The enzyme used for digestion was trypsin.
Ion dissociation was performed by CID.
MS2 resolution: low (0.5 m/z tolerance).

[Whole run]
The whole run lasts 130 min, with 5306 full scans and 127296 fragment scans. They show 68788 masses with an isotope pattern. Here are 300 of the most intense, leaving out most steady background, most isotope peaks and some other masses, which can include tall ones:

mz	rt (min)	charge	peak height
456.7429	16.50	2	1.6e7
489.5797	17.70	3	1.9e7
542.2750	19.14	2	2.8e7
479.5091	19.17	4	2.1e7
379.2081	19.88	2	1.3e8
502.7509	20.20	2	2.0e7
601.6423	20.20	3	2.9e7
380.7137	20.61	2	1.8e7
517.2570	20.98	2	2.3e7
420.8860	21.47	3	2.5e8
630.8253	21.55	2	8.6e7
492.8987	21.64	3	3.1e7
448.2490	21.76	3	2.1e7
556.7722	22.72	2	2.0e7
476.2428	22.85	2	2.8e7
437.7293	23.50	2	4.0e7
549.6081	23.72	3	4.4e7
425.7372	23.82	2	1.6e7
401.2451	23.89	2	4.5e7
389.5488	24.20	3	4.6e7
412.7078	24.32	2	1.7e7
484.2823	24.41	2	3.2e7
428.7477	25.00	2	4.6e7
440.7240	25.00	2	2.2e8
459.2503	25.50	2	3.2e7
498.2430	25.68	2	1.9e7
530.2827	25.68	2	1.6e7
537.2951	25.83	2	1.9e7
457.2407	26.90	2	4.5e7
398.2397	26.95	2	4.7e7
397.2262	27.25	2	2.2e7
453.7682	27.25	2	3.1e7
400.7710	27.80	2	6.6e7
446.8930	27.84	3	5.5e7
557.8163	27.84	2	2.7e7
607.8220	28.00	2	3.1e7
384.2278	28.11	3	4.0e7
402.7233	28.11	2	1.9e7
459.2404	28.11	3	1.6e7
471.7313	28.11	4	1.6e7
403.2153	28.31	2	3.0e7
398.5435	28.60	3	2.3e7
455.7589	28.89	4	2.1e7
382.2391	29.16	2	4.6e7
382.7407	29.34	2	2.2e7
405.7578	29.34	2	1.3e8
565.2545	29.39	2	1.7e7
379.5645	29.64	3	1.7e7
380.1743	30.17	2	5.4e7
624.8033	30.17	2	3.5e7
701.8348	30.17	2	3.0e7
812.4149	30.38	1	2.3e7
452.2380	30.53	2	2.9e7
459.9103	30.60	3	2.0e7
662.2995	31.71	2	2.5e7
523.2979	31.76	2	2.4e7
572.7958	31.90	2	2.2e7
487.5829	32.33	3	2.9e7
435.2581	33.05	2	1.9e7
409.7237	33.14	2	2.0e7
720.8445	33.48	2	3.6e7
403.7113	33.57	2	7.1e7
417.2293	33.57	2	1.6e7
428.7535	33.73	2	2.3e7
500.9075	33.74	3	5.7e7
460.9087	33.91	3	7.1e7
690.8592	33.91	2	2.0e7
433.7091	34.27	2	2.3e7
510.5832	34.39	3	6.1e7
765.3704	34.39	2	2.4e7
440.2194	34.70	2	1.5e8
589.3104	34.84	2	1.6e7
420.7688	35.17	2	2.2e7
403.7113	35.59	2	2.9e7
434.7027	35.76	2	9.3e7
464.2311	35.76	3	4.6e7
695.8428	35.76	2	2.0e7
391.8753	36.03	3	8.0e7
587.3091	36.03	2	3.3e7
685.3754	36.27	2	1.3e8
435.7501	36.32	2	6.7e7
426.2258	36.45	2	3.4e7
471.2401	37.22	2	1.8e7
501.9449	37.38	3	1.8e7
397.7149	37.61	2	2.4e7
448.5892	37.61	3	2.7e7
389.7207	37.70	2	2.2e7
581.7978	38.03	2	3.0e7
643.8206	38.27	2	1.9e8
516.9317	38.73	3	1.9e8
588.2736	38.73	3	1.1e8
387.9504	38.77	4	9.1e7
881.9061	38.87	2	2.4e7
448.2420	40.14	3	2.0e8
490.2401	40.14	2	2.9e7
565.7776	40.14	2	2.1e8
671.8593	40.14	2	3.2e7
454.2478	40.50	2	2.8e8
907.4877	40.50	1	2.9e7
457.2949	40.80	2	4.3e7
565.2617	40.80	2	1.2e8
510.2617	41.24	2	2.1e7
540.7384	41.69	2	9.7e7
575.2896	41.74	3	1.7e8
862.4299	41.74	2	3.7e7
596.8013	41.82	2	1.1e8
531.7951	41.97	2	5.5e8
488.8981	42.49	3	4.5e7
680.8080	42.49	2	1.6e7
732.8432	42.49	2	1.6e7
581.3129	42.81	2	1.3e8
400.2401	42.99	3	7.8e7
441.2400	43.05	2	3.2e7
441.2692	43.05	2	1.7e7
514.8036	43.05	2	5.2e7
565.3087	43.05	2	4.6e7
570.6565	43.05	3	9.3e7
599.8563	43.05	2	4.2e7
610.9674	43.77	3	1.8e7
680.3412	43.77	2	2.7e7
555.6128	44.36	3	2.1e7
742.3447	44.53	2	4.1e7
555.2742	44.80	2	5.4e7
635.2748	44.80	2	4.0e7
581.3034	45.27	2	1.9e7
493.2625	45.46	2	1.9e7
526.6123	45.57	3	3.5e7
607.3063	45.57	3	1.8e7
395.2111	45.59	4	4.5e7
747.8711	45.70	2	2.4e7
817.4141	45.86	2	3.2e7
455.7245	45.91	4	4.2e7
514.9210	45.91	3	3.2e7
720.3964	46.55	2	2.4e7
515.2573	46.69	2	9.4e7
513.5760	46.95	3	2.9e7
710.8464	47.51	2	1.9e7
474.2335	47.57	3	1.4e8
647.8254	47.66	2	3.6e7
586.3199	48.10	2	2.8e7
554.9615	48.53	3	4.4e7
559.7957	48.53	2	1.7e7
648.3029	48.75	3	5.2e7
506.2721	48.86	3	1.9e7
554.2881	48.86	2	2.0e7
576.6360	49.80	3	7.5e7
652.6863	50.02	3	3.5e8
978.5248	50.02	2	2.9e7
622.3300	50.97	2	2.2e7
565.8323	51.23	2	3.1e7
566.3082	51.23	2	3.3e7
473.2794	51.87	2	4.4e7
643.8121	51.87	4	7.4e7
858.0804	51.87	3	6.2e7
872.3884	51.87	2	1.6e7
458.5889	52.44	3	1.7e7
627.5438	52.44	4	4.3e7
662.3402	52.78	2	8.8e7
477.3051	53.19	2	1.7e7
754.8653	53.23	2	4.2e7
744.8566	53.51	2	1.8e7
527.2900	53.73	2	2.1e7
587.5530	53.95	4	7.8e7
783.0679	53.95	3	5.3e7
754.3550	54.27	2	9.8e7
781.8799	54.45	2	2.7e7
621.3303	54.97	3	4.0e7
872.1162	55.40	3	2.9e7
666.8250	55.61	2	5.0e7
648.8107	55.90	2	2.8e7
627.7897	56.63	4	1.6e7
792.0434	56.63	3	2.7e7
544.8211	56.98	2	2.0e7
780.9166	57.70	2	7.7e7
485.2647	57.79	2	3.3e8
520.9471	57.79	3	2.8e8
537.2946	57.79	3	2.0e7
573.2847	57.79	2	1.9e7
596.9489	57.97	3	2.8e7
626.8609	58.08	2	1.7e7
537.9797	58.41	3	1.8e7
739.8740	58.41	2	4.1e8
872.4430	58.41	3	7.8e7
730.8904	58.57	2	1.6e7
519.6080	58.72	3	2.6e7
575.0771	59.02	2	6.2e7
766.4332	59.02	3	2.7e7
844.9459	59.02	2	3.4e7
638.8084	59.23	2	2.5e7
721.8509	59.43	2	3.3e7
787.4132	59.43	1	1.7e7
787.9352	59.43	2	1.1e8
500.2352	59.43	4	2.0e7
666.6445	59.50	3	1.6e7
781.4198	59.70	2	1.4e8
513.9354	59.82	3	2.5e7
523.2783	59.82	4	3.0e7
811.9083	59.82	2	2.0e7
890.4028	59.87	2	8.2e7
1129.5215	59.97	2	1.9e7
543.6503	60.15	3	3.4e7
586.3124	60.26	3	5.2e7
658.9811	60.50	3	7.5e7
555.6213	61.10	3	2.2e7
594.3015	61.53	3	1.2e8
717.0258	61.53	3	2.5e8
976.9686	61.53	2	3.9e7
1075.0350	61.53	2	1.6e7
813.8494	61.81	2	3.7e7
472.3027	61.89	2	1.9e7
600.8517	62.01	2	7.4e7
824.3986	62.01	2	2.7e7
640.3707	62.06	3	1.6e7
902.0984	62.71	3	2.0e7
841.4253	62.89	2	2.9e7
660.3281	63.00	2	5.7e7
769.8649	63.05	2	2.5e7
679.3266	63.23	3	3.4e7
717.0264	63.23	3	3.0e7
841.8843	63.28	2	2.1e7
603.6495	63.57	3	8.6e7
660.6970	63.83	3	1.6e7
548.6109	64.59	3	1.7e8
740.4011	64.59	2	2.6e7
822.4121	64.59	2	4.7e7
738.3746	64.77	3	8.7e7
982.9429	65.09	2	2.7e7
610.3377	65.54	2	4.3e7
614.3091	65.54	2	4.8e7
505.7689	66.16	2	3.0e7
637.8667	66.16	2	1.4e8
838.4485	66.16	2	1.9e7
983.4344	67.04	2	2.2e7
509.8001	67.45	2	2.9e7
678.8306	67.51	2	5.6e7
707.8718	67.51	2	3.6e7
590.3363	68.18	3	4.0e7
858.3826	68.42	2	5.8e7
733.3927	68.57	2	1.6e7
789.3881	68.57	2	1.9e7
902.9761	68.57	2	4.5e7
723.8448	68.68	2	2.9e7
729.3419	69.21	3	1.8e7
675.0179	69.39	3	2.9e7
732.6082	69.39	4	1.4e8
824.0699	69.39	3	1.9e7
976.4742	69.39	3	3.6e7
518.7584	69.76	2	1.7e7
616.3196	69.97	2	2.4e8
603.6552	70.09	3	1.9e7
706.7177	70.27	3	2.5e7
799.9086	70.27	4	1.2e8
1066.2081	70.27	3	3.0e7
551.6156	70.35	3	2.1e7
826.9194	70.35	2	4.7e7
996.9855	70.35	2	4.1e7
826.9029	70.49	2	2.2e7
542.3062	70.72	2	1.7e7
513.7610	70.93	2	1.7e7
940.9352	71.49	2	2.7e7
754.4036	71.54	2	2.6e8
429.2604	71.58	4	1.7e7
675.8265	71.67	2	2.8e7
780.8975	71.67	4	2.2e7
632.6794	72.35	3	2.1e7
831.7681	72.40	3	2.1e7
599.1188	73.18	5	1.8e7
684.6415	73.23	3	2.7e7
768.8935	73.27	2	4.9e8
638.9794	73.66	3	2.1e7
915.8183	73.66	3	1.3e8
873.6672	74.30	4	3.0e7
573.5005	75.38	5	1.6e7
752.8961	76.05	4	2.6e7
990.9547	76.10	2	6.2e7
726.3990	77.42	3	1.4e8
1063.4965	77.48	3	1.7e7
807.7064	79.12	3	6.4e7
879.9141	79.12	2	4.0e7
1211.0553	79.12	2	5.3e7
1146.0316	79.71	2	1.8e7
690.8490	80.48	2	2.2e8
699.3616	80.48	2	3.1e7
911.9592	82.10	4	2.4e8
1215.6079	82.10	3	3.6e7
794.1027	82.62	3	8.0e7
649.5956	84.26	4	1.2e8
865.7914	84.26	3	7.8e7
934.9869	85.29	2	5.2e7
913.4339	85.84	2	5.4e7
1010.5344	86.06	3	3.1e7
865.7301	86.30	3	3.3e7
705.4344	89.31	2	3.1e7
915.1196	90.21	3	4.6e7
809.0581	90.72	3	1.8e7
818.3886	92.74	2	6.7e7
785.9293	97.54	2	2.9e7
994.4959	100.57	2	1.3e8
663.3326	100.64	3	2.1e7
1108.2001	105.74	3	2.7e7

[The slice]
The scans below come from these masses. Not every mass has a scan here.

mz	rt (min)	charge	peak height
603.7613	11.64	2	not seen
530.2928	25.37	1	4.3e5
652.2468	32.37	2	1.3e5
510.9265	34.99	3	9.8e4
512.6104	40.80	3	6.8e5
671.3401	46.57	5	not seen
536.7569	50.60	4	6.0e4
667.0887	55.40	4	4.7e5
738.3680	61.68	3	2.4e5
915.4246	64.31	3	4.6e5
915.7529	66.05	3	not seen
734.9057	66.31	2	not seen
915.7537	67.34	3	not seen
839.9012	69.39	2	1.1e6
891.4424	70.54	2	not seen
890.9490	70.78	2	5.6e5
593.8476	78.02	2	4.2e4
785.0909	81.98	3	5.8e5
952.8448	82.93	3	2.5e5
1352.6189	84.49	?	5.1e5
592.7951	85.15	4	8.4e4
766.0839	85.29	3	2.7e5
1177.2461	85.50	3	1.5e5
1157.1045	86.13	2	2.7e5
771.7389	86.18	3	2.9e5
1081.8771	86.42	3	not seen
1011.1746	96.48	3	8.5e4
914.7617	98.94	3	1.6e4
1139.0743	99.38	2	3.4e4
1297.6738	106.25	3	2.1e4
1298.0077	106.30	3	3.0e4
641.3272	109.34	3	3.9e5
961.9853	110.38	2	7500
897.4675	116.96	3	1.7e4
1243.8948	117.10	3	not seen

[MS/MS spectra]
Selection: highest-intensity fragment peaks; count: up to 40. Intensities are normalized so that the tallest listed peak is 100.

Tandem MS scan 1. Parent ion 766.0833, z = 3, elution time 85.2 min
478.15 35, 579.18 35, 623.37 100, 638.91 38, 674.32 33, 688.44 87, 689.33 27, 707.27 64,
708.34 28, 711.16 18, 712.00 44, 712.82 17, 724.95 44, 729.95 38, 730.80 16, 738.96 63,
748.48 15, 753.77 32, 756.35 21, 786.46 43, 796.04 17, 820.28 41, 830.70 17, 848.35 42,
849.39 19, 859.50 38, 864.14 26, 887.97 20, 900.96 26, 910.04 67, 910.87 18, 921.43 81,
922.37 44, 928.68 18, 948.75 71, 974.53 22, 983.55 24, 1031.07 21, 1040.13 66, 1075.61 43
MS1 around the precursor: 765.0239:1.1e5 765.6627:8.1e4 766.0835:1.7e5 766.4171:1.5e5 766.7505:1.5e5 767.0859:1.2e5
Fragment annotation:
y(4)	478.15
y(5) +T	579.18
y(6) +Q	707.27
y(7) +L	820.28
y(8) +T	921.43
y(13)++	724.95
y(15)++ +VL	830.70
b(8)	848.35
b(12)++	638.91
b(13)++ +V	688.44
b(14)++ +T	738.96
b(16)++ +LQ	859.50
b(17)++ +T	910.04
b(18)++ +F	983.55
b(19)++ +L	1040.13
b(20)++ +A	1075.61
b(17)-H2O++	900.96
b(18)-H2O++	974.53
b(19)-H2O++	1031.07
y(6) 13C	708.34
b(8) 13C	849.39
y(8) 13C	922.37
Sequence: IGVDNHVLPLDCVTLQTFLAK [0.99]

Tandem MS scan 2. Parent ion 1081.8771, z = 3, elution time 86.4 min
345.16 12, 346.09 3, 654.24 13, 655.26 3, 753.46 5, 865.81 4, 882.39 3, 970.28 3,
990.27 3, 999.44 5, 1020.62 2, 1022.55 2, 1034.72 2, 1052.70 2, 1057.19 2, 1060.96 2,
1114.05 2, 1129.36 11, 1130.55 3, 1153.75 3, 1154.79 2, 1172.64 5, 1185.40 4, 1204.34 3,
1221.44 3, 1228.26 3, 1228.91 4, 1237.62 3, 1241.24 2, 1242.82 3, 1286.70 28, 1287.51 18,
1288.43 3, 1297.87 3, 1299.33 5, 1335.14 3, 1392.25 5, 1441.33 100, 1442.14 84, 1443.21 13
Fragment annotation:
b(10)	970.28
b(20)++	1020.62
y(22)-NH3++	1129.36
Sequence: HLSNVSSTGSIDMVDSPQLATLADEVSASLAK [0.30]

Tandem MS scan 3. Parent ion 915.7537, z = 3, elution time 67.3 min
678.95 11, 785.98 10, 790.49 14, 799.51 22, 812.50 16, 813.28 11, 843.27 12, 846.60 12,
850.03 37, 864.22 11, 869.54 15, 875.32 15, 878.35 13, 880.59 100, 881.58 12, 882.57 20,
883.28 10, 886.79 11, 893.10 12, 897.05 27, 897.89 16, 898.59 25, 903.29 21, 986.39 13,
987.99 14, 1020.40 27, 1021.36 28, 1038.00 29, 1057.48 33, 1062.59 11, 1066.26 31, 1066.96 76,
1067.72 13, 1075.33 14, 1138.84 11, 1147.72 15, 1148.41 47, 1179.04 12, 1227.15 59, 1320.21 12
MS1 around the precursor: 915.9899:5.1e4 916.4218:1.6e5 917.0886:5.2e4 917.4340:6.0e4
Fragment annotation:
y(9)	986.39
y(14)++	799.51
y(15)++ +T	850.03
y(18)++ +TQF	1038.00
y(19)++ +G	1066.96
y(22)++ +SAY	1227.15
b(15)++	880.59
b(8)-NH3	883.28
b(10) or y(20)++	1148.41
Sequence: YESAYGTQFTPC[+57.0215]QLLLDHANN[+0.9840]SSK [0.40]; or YESAYGTQFTPC[+57.0215]QLLLDHAN[+0.9840]NSSK [0.40]
Too few site-determining ions to place the modification firmly.

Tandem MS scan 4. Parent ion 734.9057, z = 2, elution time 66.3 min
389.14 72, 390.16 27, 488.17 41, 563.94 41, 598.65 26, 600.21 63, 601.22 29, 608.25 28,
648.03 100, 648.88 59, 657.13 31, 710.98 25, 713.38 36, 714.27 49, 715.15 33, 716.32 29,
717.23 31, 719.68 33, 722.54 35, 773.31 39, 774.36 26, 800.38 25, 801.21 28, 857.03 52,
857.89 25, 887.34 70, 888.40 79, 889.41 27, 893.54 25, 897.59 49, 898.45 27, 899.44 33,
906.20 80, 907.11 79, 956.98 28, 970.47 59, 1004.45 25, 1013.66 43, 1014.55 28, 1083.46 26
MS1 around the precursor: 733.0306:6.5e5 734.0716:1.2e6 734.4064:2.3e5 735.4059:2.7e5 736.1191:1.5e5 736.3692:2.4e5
Fragment annotation:
y(6)	600.21
y(7) +I	713.38
y(9) +DA	899.44
y(10) +A	970.47
y(11) +L	1083.46
y(6) 13C	601.22
Sequence: GN[+0.9840]NVLADAIPITAAK [0.50]; or GNN[+0.9840]VLADAIPITAAK [0.20]
Too few site-determining ions to place the modification firmly.

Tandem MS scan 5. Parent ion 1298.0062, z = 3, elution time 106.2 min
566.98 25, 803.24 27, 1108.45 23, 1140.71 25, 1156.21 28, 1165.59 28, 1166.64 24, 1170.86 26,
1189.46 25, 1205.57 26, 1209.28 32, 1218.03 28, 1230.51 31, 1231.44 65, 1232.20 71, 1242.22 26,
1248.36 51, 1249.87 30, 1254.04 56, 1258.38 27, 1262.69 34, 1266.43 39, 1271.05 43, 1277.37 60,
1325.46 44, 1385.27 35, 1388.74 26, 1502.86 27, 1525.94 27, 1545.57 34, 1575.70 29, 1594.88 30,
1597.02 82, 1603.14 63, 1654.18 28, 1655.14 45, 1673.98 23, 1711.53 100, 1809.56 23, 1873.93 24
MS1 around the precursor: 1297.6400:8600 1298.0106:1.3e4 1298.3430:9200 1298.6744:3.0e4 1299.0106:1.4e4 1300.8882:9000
Fragment annotation:
y(7)	803.24
y(25)++	1385.27
y(30)++	1655.14
y(31)++ +I	1711.53
b(23)++	1218.03
b(29)++	1545.57
b(30)++ +D	1603.14
b(35)++	1873.93
b(23)-H2O++	1209.28
Sequence: SLGNVIDPLDVIHGVSLQGLYDQ[+0.9840]LLNSNLDPSEVEK [0.25]; or SLGNVIDPLDVIHGVSLQ[+0.9840]GLYDQLLNSNLDPSEVEK [0.25]; or SLGNVIDPLDVIHGVSLQGLYDQLLNSN[+0.9840]LDPSEVEK [0.10]; or SLGNVIDPLDVIHGVSLQGLYDQLLN[+0.9840]SNLDPSEVEK [0.10]
Too few site-determining ions to place the modification firmly.

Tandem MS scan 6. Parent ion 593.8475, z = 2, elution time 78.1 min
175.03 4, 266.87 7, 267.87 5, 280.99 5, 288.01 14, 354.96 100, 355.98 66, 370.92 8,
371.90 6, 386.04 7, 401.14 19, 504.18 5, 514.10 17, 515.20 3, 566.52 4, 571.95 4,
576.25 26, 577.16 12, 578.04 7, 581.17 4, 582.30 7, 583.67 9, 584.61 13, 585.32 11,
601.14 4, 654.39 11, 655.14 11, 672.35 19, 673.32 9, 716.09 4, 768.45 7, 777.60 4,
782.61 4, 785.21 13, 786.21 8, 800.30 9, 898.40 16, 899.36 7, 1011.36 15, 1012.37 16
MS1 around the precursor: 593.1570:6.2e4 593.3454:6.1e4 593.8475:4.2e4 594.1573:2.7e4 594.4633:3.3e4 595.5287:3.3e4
Fragment annotation:
y(2) +LR	288.01
y(3) +L	401.14
y(4) +L	514.10
y(5) +S	601.14
b(8)	786.21
b(9) +L	899.36
y(8)-NH3	898.40
b(10) or y(9)	1012.37
p-H2O++	584.61
y(4) 13C	515.20
Sequence: SSPGTRSLLLR [0.95]

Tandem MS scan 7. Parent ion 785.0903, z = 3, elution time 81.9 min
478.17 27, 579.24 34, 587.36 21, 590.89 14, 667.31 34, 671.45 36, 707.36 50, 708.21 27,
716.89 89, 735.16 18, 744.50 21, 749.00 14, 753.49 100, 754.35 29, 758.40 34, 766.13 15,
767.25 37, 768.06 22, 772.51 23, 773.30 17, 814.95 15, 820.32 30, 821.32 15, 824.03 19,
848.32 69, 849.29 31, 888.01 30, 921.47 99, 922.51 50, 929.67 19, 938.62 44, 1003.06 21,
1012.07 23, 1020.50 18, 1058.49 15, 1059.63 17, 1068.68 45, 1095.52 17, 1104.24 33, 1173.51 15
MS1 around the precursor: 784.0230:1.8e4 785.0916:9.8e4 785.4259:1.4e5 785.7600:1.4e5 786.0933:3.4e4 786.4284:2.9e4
Compared with scan 1, the neutral mass is about 57.02 Da heavier. The peaks in common include scan 1's b(8), y(4), y(5), y(6) and y(8). Moved by the same mass, divided by the ion's charge: scan 1's b(12)++ to 667.31, b(13)++ to 716.89, b(14)++ to 767.25, b(16)++ to 888.01, b(17)++ to 938.62.
Fragment annotation:
y(4)	478.17
y(5) +T	579.24
y(6) +Q	707.36
y(8) +TL	921.47
y(9) +V	1020.50
y(10)++ +C[+57.0215]	590.89
y(13)++ +PLD	753.49
b(7)	735.16
b(8) +L	848.32
b(10) +PL	1058.49
b(11) +D	1173.51
b(11)++	587.36
b(12)++ +C[+57.0215]	667.31
b(13)++ +V	716.89
b(14)++ +T	767.25
b(15)++ +L	824.03
b(16)++ +Q	888.01
b(17)++ +T	938.62
b(18)++ +F	1012.07
b(19)++ +L	1068.68
b(20)++ +A	1104.24
y(13)-H2O++	744.50
b(14)-H2O++	758.40
b(15)-H2O++	814.95
b(18)-H2O++	1003.06
b(19)-H2O++	1059.63
y(7) or a(8)	820.32
y(6) 13C	708.21
b(8) 13C	849.29
y(8) 13C	922.51
Sequence: IGVDNHVLPLDC[+57.0215]VTLQTFLAK [0.99]

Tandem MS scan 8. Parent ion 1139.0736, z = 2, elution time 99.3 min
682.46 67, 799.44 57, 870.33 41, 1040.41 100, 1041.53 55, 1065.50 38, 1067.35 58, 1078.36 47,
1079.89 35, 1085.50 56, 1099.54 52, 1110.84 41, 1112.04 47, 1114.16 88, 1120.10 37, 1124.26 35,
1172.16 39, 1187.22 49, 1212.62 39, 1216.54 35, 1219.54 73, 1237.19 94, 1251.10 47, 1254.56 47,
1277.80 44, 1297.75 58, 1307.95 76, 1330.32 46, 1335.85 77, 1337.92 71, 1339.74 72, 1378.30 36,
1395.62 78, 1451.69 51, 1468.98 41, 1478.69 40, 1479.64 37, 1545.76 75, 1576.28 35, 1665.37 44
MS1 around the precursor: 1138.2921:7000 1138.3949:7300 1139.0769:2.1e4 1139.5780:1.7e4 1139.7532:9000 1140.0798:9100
Fragment annotation:
y(7)	799.44
y(8) +A	870.33
y(10) +GL	1040.41
y(12) +TL	1254.56
b(11)	1124.26
b(15)	1478.69
y(10) 13C	1041.53
b(15) 13C	1479.64
Sequence: LAACFLDSMATLGLAAYGYGIR [0.55]

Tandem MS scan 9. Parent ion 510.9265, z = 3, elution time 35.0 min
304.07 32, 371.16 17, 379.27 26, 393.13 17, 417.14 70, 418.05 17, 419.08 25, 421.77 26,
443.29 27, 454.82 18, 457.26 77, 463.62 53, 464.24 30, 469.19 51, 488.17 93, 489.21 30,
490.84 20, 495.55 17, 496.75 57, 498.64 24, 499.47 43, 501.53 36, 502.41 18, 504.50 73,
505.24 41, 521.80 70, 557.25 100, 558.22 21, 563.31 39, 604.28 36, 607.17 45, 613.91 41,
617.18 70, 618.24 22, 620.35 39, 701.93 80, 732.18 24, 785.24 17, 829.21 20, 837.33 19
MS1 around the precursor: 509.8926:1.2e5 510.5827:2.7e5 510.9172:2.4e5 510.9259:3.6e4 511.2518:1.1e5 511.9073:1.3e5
Fragment annotation:
y(4) or b(5)	488.17
y(5) or b(6)	617.18
p-H2O+++	505.24
Sequence: VVSDSELLAEPESR [0.60]

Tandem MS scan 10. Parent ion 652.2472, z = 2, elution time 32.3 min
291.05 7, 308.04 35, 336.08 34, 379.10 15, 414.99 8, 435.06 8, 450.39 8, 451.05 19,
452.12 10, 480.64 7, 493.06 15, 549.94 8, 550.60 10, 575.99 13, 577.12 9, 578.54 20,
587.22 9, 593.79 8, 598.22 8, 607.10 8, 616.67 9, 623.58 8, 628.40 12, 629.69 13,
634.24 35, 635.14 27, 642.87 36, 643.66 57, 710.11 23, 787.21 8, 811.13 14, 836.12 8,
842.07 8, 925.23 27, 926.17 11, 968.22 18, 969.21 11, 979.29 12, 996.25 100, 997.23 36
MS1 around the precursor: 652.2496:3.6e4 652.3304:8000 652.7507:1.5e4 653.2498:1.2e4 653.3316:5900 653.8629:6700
Fragment annotation:
y(2) +C[+57.0215]R[+0.9840]	336.08
y(3) +D	451.05
y(5) +C[+57.0215]V	710.11
y(6) +T	811.13
y(7) +N	925.23
y(8) +A	996.25
y(9)++ +C[+57.0215]	578.54
b(2) +FC[+57.0215]	308.04
b(3) +A	379.10
b(4) +N	493.06
b(8)	968.22
y(8)-NH3	979.29
b(2)-NH3	291.05
b(7)-NH3	836.12
p-H2O++	642.87
y(7) 13C	926.17
b(8) 13C	969.21
y(8) 13C	997.23
Sequence: FC[+57.0215]ANTC[+57.0215]VDC[+57.0215]R[+0.9840] [0.45]; or FC[+57.0215]AN[+0.9840]TC[+57.0215]VDC[+57.0215]R [0.10]
Too few site-determining ions to place the modification firmly.

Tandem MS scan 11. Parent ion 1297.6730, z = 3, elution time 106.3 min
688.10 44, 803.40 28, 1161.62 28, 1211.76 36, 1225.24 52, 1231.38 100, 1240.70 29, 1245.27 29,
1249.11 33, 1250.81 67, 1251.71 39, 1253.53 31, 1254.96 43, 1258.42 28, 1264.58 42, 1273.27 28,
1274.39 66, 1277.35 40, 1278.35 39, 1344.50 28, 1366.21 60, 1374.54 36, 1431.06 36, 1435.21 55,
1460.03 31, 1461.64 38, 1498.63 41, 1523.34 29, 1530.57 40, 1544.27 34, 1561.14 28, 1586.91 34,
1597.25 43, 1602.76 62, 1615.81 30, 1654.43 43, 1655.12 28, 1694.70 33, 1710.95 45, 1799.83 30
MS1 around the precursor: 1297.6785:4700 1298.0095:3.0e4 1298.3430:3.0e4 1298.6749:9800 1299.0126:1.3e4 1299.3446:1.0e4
Fragment annotation:
y(6)	688.10
y(7) +D	803.40
y(11)	1231.38
y(12) +L	1344.50
y(29)++	1597.25
y(30)++ +D	1654.43
y(31)++ +I	1710.95
b(24)++	1274.39
b(27)++ +LNS	1431.06
b(30)++ +NLD	1602.76
b(32)++ +PS	1694.70
Sequence: SLGNVIDPLDVIHGVSLQGLYDQLLNSNLDPSEVEK [0.90]

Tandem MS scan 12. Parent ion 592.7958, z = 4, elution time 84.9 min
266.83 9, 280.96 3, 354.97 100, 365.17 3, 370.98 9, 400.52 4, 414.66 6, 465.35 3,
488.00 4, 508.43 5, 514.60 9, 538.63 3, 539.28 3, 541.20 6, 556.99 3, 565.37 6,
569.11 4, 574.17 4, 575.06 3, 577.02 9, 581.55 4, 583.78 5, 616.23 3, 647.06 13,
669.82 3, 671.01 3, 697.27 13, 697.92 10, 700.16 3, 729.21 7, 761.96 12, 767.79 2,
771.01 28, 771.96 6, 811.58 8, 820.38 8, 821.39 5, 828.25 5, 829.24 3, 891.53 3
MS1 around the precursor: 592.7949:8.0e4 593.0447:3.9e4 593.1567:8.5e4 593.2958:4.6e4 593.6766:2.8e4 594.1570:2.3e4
Fragment annotation:
y(4)	539.28
y(9)++	565.37
y(10)++ +Y	647.06
y(11)++ +T	697.27
y(12)++ +F	771.01
y(12)+++	514.60
y(13)++ +V	820.38
b(6)	729.21
b(7) +V	828.25
b(11)++	669.82
y(12)-H2O++	761.96
Sequence: KPDPMC[+57.0215]VFTYVQSLYNHLR [0.90]

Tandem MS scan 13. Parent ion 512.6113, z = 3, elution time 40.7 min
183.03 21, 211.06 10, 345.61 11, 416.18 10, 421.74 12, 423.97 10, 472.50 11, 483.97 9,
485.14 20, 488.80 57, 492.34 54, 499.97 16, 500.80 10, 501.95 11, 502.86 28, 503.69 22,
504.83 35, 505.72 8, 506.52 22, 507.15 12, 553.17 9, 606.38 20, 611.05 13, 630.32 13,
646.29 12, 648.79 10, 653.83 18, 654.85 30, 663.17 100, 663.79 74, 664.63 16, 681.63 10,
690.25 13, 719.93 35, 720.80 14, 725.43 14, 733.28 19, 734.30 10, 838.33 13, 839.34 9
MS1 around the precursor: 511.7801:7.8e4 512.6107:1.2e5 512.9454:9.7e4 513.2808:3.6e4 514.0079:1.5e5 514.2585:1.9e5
Fragment annotation:
y(3) +KLR	416.18
y(5) +DD	646.29
y(6) +S	733.28
y(7)++ +L	423.97
y(8)++ +H	492.34
y(10)++ +ID	606.38
y(11)++ +N	663.17
y(12)++ +L	719.93
b(2) +PL	211.06
b(5) +NID	553.17
b(6) +H	690.25
b(6)++	345.61
b(12)++	681.63
a(2)	183.03
y(6) 13C	734.30
Sequence: PLNIDHLSDDKLR [0.99]

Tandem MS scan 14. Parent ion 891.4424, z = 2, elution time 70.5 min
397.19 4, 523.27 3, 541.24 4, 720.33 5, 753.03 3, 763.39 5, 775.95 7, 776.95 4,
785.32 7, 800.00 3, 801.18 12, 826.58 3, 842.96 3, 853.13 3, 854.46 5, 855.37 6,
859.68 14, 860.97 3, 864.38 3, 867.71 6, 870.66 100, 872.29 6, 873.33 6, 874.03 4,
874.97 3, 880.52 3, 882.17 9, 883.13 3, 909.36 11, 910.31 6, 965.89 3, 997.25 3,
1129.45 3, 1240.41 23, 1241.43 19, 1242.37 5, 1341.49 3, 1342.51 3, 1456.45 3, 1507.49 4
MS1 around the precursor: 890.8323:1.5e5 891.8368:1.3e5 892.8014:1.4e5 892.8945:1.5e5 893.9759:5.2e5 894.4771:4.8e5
Fragment annotation:
y(12)	1456.45
y(13)++ +L	785.32
b(5)	541.24
b(8) +PSF	872.29
b(5)-H2O	523.27
b(8)-H2O	854.46
b(8)-NH3	855.37
p-H2O++	882.17
Sequence: LVLNTPSFPSN[+0.9840]YWDK [0.70]

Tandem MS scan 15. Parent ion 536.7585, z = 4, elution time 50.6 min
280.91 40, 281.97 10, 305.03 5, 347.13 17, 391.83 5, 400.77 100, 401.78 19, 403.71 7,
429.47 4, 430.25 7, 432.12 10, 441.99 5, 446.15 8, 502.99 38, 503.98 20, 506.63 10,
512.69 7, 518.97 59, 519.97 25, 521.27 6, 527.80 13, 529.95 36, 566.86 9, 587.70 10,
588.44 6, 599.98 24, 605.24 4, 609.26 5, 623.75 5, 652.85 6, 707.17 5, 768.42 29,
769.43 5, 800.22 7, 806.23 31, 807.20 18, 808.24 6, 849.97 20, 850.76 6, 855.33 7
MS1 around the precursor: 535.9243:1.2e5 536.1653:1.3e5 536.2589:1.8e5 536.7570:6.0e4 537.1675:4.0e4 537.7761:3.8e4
Fragment annotation:
y(7)++	441.99
y(8)++ +E	506.63
y(9)++ +Y	587.70
y(13)++	849.97
b(5)	446.15
y(6)-NH3	768.42
y(6)-NH3 13C	769.43
Sequence: DGSVSVM[+15.9949]DYYEPRRQAVR [0.90]

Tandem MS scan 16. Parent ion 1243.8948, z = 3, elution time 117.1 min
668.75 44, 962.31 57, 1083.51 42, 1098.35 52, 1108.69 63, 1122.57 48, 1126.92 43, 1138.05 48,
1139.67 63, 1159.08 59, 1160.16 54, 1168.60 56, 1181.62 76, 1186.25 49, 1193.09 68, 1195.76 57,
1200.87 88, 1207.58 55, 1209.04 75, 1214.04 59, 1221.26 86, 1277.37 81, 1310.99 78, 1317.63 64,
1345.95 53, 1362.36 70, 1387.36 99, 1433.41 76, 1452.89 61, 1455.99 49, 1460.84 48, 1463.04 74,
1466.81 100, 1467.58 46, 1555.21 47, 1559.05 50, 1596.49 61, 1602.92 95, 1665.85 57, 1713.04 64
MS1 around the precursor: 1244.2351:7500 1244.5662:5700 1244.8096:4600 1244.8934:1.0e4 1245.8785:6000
Fragment annotation:
y(11)	1362.36
y(12) +A	1433.41
b(9)	962.31
b(25)++	1277.37
b(30)++	1602.92
Sequence: FMLN[+0.9840]GALTIGTMDGANVEMAEEAGEENFFIFGM[+15.9949]R [0.20]; or FMLNGALTIGTMDGANVEMAEEAGEENFFIFGM[+15.9949]R via the M+1 peak [0.10]
Either deamidation, or the instrument picked a heavier isotope.

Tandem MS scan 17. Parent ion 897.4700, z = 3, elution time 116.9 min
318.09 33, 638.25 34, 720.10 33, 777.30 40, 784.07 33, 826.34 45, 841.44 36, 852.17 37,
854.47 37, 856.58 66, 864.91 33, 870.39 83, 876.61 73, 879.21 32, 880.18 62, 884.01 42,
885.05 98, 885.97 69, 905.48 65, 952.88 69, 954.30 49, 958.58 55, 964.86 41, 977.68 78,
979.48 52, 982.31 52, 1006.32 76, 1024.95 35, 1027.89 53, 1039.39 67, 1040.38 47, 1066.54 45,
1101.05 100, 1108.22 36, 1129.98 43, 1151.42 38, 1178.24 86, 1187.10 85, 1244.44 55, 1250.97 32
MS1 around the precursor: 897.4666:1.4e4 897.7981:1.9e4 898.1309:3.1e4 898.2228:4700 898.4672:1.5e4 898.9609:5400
Fragment annotation:
y(3) +NGK	318.09
y(9)	982.31
y(14)++	720.10
b(8)	879.21
b(20)++	1027.89
b(21)++ +F	1101.05
b(22)++ +T	1151.42
b(23)++ +A	1187.10
b(24)++ +N	1244.44
y(16)++ or b(16)++	826.34
y(10) or b(10)	1039.39
Sequence: ISHTDLVIGCLVDLATGLMTFTANGK [0.55]

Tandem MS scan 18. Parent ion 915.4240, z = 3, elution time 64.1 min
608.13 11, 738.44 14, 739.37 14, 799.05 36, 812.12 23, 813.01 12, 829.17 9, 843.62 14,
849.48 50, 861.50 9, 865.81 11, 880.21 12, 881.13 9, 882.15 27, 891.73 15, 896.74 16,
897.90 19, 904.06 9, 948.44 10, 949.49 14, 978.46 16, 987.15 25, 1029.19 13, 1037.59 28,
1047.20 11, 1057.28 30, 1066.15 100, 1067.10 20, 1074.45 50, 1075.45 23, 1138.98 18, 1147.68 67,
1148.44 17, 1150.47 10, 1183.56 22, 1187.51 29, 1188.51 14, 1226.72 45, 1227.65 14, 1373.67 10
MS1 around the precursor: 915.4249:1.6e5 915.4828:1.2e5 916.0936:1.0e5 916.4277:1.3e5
Fragment annotation:
y(14)++	799.05
y(15)++ +T	849.48
y(17)++ +QF	987.15
y(18)++ +T	1037.59
y(19)++ +G	1066.15
y(20)++ +Y	1147.68
y(21)++ +A	1183.56
y(22)++ +S	1226.72
Sequence: YESAYGTQFTPC[+57.0215]QLLLDHANNSSK [0.90]

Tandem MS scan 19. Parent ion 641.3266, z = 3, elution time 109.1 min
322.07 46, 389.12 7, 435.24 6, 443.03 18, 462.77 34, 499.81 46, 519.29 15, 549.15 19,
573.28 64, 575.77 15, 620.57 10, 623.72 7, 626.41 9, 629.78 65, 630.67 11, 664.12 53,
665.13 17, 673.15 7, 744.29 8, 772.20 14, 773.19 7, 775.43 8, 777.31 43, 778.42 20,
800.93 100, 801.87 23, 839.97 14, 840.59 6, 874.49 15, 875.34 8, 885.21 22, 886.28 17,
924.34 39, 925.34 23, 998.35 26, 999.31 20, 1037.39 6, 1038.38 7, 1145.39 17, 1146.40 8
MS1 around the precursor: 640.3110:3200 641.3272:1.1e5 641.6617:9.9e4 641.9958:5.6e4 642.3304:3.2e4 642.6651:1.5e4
Fragment annotation:
y(2) +FR	322.07
y(3) +I	435.24
y(4) +N	549.15
y(5) +D	664.12
y(6) +I	777.31
y(6)++	389.12
y(7) +F	924.34
y(7)++	462.77
y(8) +L	1037.39
y(8)++	519.29
y(9)++ +L	575.77
y(13)++	775.43
y(14)++ +E	839.97
b(6)	673.15
b(7) +V	772.20
b(8) +L	885.21
b(8)++	443.03
b(9) +L	998.35
b(9)++	499.81
b(10) +F	1145.39
b(10)++	573.28
b(11)++ +I	629.78
b(13)++ +DN	744.29
b(14)++ +I	800.93
b(15)++ +F	874.49
y(5) 13C	665.13
b(7) 13C	773.19
y(6) 13C	778.42
y(7) 13C	925.34
b(9) 13C	999.31
b(10) 13C	1146.40
Sequence: DQEGQDVLLFIDNIFR [0.99]

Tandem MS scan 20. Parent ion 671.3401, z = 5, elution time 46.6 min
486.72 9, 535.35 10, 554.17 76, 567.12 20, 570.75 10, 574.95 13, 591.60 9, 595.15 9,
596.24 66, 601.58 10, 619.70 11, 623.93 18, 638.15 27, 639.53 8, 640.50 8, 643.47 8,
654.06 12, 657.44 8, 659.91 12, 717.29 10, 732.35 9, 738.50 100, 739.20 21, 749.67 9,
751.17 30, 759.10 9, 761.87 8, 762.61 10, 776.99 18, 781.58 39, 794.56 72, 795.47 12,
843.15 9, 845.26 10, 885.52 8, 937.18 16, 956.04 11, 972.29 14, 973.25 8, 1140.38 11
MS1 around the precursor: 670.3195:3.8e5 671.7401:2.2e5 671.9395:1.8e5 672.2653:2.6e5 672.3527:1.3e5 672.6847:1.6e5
Fragment annotation:
y(19)+++	738.50
y(21)+++ +PA	794.56
y(25)+++	956.04
b(8)	972.29
b(8)++	486.72
b(9)++ +P	535.35
b(10) +A	1140.38
b(10)++	570.75
b(8) 13C	973.25
Sequence: TEEKPEEEPAPEEHKPQSLQELVSHTVVR [0.90]

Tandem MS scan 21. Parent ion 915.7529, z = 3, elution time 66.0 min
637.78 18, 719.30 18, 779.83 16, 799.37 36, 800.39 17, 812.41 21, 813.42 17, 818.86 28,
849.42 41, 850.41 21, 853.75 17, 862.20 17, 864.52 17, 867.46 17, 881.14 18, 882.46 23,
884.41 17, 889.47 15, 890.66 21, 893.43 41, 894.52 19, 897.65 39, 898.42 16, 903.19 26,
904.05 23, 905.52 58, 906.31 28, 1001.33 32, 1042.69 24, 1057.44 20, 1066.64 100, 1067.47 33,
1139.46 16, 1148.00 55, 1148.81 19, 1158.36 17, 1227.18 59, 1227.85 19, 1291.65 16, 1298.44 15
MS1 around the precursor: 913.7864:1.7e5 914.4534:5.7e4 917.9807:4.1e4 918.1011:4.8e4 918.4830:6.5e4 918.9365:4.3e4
Fragment annotation:
y(14)++	799.37
y(19)++	1066.64
y(20)++ +Y	1148.00
y(22)++ +SA	1227.18
b(8)-H2O	882.46
Sequence: YESAYGTQFTPC[+57.0215]QLLLDHANN[+0.9840]SSK [0.25]; or YESAYGTQFTPC[+57.0215]QLLLDHAN[+0.9840]NSSK [0.25]; or YESAYGTQFTPC[+57.0215]Q[+0.9840]LLLDHANNSSK [0.20]; or YESAYGTQ[+0.9840]FTPC[+57.0215]QLLLDHANNSSK [0.10]
Too few site-determining ions to place the modification firmly.

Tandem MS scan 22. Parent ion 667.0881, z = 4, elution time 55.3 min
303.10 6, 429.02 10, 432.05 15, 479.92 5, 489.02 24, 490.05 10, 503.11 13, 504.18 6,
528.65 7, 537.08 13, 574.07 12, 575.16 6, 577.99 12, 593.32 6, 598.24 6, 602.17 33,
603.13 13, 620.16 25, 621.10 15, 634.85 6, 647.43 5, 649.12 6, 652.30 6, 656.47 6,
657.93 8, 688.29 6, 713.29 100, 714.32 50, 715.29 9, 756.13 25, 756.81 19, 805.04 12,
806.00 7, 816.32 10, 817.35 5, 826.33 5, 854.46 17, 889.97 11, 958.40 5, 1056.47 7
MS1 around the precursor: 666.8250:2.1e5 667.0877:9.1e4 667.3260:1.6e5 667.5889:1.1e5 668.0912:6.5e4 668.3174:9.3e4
Fragment annotation:
y(7)	688.29
y(9) +GA	816.32
y(11) +AA	958.40
y(11)++	479.92
y(13)++ +PV	577.99
y(16)++ +LQD	756.13
b(9)	1056.47
b(9)++	528.65
b(11)++ +VL	634.85
b(13)++ +QD	756.81
b(14)++ +P	805.04
b(14)+++	537.08
b(15)++ +V	854.46
b(16)++ +A	889.97
y(9) 13C	817.35
Sequence: RADSSDWTHVLQDPVAAGAGDAGLKK [0.90]

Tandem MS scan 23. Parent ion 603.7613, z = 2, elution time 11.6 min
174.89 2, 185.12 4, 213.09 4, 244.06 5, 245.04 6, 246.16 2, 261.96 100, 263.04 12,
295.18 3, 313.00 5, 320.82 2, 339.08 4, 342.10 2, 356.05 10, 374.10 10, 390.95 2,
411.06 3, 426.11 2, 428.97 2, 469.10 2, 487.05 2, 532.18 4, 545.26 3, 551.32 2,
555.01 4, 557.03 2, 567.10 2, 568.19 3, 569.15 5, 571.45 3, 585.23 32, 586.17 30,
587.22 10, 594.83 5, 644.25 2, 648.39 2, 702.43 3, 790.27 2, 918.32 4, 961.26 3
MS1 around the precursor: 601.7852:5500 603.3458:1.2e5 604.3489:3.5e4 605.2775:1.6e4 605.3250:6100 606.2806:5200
Fragment annotation:
y(5)	532.18
y(8) +QEE	918.32
b(8)	961.26
y(6)-NH3	644.25
p-H2O++	594.83
Sequence: C[+57.0215]QQEESQAAR [0.90]

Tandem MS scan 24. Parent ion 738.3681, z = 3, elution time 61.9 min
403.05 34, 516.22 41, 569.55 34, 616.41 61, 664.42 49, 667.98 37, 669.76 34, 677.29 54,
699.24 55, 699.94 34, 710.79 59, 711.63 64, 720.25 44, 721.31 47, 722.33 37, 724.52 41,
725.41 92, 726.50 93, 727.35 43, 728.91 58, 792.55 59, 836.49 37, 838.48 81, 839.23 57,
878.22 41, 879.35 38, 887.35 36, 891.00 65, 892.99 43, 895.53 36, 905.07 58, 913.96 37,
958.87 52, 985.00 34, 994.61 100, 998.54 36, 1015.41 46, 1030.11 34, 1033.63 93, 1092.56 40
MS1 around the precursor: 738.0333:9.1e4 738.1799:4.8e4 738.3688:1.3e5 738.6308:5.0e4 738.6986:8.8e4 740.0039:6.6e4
Fragment annotation: none made
Sequence: no reliable match

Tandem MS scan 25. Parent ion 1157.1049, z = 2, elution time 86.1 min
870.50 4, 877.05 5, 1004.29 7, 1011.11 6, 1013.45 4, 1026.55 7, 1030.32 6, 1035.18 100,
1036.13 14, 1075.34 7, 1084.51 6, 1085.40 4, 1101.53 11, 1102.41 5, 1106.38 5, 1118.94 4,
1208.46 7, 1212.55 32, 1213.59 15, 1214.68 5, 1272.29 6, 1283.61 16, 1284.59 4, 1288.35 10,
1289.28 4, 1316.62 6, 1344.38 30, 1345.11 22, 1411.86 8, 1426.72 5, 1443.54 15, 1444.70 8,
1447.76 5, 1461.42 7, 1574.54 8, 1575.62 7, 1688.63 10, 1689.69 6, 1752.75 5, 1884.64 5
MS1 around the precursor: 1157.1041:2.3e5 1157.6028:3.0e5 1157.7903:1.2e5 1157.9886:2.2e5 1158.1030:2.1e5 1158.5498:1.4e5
Fragment annotation:
y(11)	1212.55
y(12) +A	1283.61
y(13) +C[+57.0215]	1443.54
y(14) +M	1574.54
y(15) +N	1688.63
y(19)++	1035.18
b(8)	870.50
b(9) +C[+57.0215]	1030.32
b(10) +A	1101.53
y(13)-NH3	1426.72
b(9)-NH3	1013.45
b(10)-NH3	1084.51
b(16)-H2O	1752.75
b(10)-NH3 13C	1085.40
b(10) 13C	1102.41
y(11) 13C	1213.59
y(12) 13C	1284.59
y(13) 13C	1444.70
y(14) 13C	1575.62
y(15) 13C	1689.69
Sequence: MLPIGLNMC[+57.0215]APTDQDLIVLAK [0.90]

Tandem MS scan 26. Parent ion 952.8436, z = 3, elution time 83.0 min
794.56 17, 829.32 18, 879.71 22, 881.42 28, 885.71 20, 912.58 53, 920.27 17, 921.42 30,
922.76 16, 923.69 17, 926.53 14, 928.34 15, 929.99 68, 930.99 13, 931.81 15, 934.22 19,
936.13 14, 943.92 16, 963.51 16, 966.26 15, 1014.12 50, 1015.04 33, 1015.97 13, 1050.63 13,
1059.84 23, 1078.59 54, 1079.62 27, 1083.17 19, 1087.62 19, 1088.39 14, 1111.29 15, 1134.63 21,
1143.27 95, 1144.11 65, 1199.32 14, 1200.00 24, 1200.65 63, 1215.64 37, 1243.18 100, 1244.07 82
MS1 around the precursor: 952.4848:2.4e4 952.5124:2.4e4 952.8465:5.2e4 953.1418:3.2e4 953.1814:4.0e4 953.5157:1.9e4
Fragment annotation: none made
Sequence: not identified

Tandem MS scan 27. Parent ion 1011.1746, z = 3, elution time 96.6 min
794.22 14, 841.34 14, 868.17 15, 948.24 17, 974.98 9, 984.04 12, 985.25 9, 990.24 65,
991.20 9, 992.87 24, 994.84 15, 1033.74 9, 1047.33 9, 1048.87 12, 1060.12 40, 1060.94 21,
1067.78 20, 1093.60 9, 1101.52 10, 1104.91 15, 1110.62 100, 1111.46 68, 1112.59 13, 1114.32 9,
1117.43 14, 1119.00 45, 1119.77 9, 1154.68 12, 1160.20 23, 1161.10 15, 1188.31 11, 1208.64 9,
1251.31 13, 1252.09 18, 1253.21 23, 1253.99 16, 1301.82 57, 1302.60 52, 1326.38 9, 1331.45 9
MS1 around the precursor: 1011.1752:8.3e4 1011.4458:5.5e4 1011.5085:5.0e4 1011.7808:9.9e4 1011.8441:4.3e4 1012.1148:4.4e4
Fragment annotation:
y(18)++	1048.87
y(19)++ +H	1117.43
b(9)	1033.74
b(20)++	1160.20
b(21)++ +P	1208.64
b(22)++ +S	1252.09
Sequence: RVQLSQSHPIYISPHNNEAM[+15.9949]PSPREK [0.55]

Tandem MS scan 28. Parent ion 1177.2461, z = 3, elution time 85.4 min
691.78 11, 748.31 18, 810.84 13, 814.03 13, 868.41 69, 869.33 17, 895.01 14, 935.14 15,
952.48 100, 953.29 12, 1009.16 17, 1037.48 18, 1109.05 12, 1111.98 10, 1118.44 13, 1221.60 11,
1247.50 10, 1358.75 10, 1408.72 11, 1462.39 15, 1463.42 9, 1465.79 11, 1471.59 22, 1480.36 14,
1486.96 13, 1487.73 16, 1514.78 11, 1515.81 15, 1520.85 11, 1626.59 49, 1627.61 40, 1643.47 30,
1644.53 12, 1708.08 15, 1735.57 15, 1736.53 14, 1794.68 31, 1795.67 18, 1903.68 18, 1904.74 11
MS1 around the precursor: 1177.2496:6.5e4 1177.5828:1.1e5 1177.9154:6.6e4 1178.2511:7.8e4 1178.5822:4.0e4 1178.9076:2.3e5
Fragment annotation:
y(15)	1735.57
y(15)++	868.41
y(17) +PA	1903.68
y(17)++	952.48
y(20)++ +SLL	1109.05
y(22)++ +YI	1247.50
b(14)	1626.59
b(14)++	814.03
b(16) +PA	1794.68
b(26)++	1480.36
b(27)++ +A	1515.81
b(29)++ +RV	1643.47
b(30)++ +E	1708.08
b(26)-NH3++ or b(26)-H2O++	1471.59
b(14) 13C	1627.61
y(15) 13C	1736.53
b(16) 13C	1795.67
y(17) 13C	1904.74
Sequence: HLDTEVNEVYISLLPAPPDPEEEEEIARVEP [0.90]

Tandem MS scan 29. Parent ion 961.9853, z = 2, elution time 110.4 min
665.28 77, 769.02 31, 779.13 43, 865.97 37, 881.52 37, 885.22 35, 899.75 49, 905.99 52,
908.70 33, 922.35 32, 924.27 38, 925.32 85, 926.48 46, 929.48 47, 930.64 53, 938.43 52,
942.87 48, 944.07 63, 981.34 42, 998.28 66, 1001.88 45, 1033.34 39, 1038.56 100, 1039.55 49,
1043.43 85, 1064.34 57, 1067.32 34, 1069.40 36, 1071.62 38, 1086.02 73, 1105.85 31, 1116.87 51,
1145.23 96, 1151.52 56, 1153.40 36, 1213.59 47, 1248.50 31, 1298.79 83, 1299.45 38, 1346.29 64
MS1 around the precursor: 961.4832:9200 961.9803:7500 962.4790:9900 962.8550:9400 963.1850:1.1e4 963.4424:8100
Fragment annotation: none made
Sequence: no peptide assigned

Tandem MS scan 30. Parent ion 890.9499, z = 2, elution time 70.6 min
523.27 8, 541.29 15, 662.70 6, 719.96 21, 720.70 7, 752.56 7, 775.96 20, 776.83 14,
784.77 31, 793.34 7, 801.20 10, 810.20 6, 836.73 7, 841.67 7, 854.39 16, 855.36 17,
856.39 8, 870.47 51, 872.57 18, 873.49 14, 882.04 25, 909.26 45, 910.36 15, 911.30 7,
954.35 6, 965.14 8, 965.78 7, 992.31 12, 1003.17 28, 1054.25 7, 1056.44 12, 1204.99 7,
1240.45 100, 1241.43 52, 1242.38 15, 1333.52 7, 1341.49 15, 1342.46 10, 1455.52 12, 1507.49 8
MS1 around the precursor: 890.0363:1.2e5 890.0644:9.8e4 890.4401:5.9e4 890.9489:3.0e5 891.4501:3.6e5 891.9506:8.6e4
Fragment annotation:
y(7)	909.26
y(10) +PSF	1240.45
y(11) +T	1341.49
y(12) +N	1455.52
y(13)++ +L	784.77
b(5)	541.29
b(12)	1333.52
y(13)-H2O++	775.96
b(5)-H2O	523.27
b(8)-H2O	854.39
b(8)-NH3	855.36
b(10) or y(8)	1056.44
p-H2O++	882.04
b(8)-NH3 13C	856.39
y(7) 13C	910.36
y(10) 13C	1241.43
y(11) 13C	1342.46
Sequence: LVLNTPSFPSNYWDK [0.99]

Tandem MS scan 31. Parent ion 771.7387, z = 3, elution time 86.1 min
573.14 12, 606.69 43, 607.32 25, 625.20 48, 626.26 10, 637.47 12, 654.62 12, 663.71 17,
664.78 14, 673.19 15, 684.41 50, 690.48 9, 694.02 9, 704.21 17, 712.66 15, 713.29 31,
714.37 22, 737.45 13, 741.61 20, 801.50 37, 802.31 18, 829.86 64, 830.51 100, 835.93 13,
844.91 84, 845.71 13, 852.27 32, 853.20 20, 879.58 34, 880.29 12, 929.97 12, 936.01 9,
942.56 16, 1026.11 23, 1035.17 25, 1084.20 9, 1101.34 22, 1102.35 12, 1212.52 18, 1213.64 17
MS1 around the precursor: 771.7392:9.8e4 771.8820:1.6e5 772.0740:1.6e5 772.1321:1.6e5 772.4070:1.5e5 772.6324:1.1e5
Same neutral mass as scan 25, in a different charge state and at about the same time. The peaks in common include that scan's b(10), y(11) and y(19)++.
Fragment annotation:
y(11)	1212.52
y(11)++	606.69
y(15)++	844.91
y(17)++ +GL	929.97
y(19)++ +PI	1035.17
b(6)	625.20
b(10)	1101.34
b(15)++	829.86
b(17)++ +LI	942.56
b(20)++ +VLA	1084.20
b(8)-H2O	852.27
b(6) 13C	626.26
b(8)-H2O 13C	853.20
b(10) 13C	1102.35
y(11) 13C	1213.64
Sequence: MLPIGLNMC[+57.0215]APTDQDLIVLAK [0.60]

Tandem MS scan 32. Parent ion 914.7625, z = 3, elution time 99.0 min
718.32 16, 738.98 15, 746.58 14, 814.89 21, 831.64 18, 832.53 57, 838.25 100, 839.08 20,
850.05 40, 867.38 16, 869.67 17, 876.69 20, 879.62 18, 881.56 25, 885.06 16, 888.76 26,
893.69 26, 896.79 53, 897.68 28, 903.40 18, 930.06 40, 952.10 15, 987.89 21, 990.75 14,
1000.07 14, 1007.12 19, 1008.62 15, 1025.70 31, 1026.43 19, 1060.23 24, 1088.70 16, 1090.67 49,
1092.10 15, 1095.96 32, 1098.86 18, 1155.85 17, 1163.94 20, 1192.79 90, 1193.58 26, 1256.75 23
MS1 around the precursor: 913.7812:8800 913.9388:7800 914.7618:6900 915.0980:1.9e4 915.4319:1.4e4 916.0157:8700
Fragment annotation:
y(17)++	1025.70
y(18)++ +E	1090.67
y(19)++ +F	1163.94
y(21)++ +QG	1256.75
y(21)+++	838.25
y(20)++ or b(20)++	1192.79
Sequence: TEQGFENMDYFTLDLEHIAEALR [0.90]

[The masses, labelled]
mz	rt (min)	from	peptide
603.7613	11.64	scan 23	C[+57.0215]QQEESQAAR
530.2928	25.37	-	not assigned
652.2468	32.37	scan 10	FC[+57.0215]ANTC[+57.0215]VDC[+57.0215]R[+0.9840] (only a guess)
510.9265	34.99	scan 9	VVSDSELLAEPESR (uncertain)
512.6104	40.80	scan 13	PLNIDHLSDDKLR
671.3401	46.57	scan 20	TEEKPEEEPAPEEHKPQSLQELVSHTVVR
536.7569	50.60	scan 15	DGSVSVM[+15.9949]DYYEPRRQAVR
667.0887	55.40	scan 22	RADSSDWTHVLQDPVAAGAGDAGLKK
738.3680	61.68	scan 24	not assigned
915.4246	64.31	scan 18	YESAYGTQFTPC[+57.0215]QLLLDHANNSSK
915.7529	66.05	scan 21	YESAYGTQFTPC[+57.0215]QLLLDHANN[+0.9840]SSK (site uncertain)
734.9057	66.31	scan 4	GN[+0.9840]NVLADAIPITAAK (uncertain)
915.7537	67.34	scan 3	YESAYGTQFTPC[+57.0215]QLLLDHANN[+0.9840]SSK (only a guess)
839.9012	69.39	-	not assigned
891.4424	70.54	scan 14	LVLNTPSFPSN[+0.9840]YWDK (uncertain)
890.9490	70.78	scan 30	LVLNTPSFPSNYWDK
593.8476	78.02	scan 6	SSPGTRSLLLR
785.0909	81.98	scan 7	IGVDNHVLPLDC[+57.0215]VTLQTFLAK
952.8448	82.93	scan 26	not assigned
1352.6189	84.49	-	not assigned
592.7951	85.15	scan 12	KPDPMC[+57.0215]VFTYVQSLYNHLR
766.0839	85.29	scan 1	IGVDNHVLPLDCVTLQTFLAK
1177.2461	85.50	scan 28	HLDTEVNEVYISLLPAPPDPEEEEEIARVEP
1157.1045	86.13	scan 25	MLPIGLNMC[+57.0215]APTDQDLIVLAK
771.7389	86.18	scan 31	MLPIGLNMC[+57.0215]APTDQDLIVLAK (uncertain)
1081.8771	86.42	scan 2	HLSNVSSTGSIDMVDSPQLATLADEVSASLAK (only a guess)
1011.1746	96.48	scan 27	RVQLSQSHPIYISPHNNEAM[+15.9949]PSPREK (uncertain)
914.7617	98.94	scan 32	TEQGFENMDYFTLDLEHIAEALR
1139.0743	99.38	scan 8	LAACFLDSMATLGLAAYGYGIR (uncertain)
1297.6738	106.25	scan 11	SLGNVIDPLDVIHGVSLQGLYDQLLNSNLDPSEVEK
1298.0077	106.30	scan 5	SLGNVIDPLDVIHGVSLQGLYDQ[+0.9840]LLNSNLDPSEVEK (only a guess)
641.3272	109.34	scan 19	DQEGQDVLLFIDNIFR
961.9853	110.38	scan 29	not assigned
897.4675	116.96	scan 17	ISHTDLVIGCLVDLATGLMTFTANGK (uncertain)
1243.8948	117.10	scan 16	FMLN[+0.9840]GALTIGTMDGANVEMAEEAGEENFFIFGM[+15.9949]R (only a guess)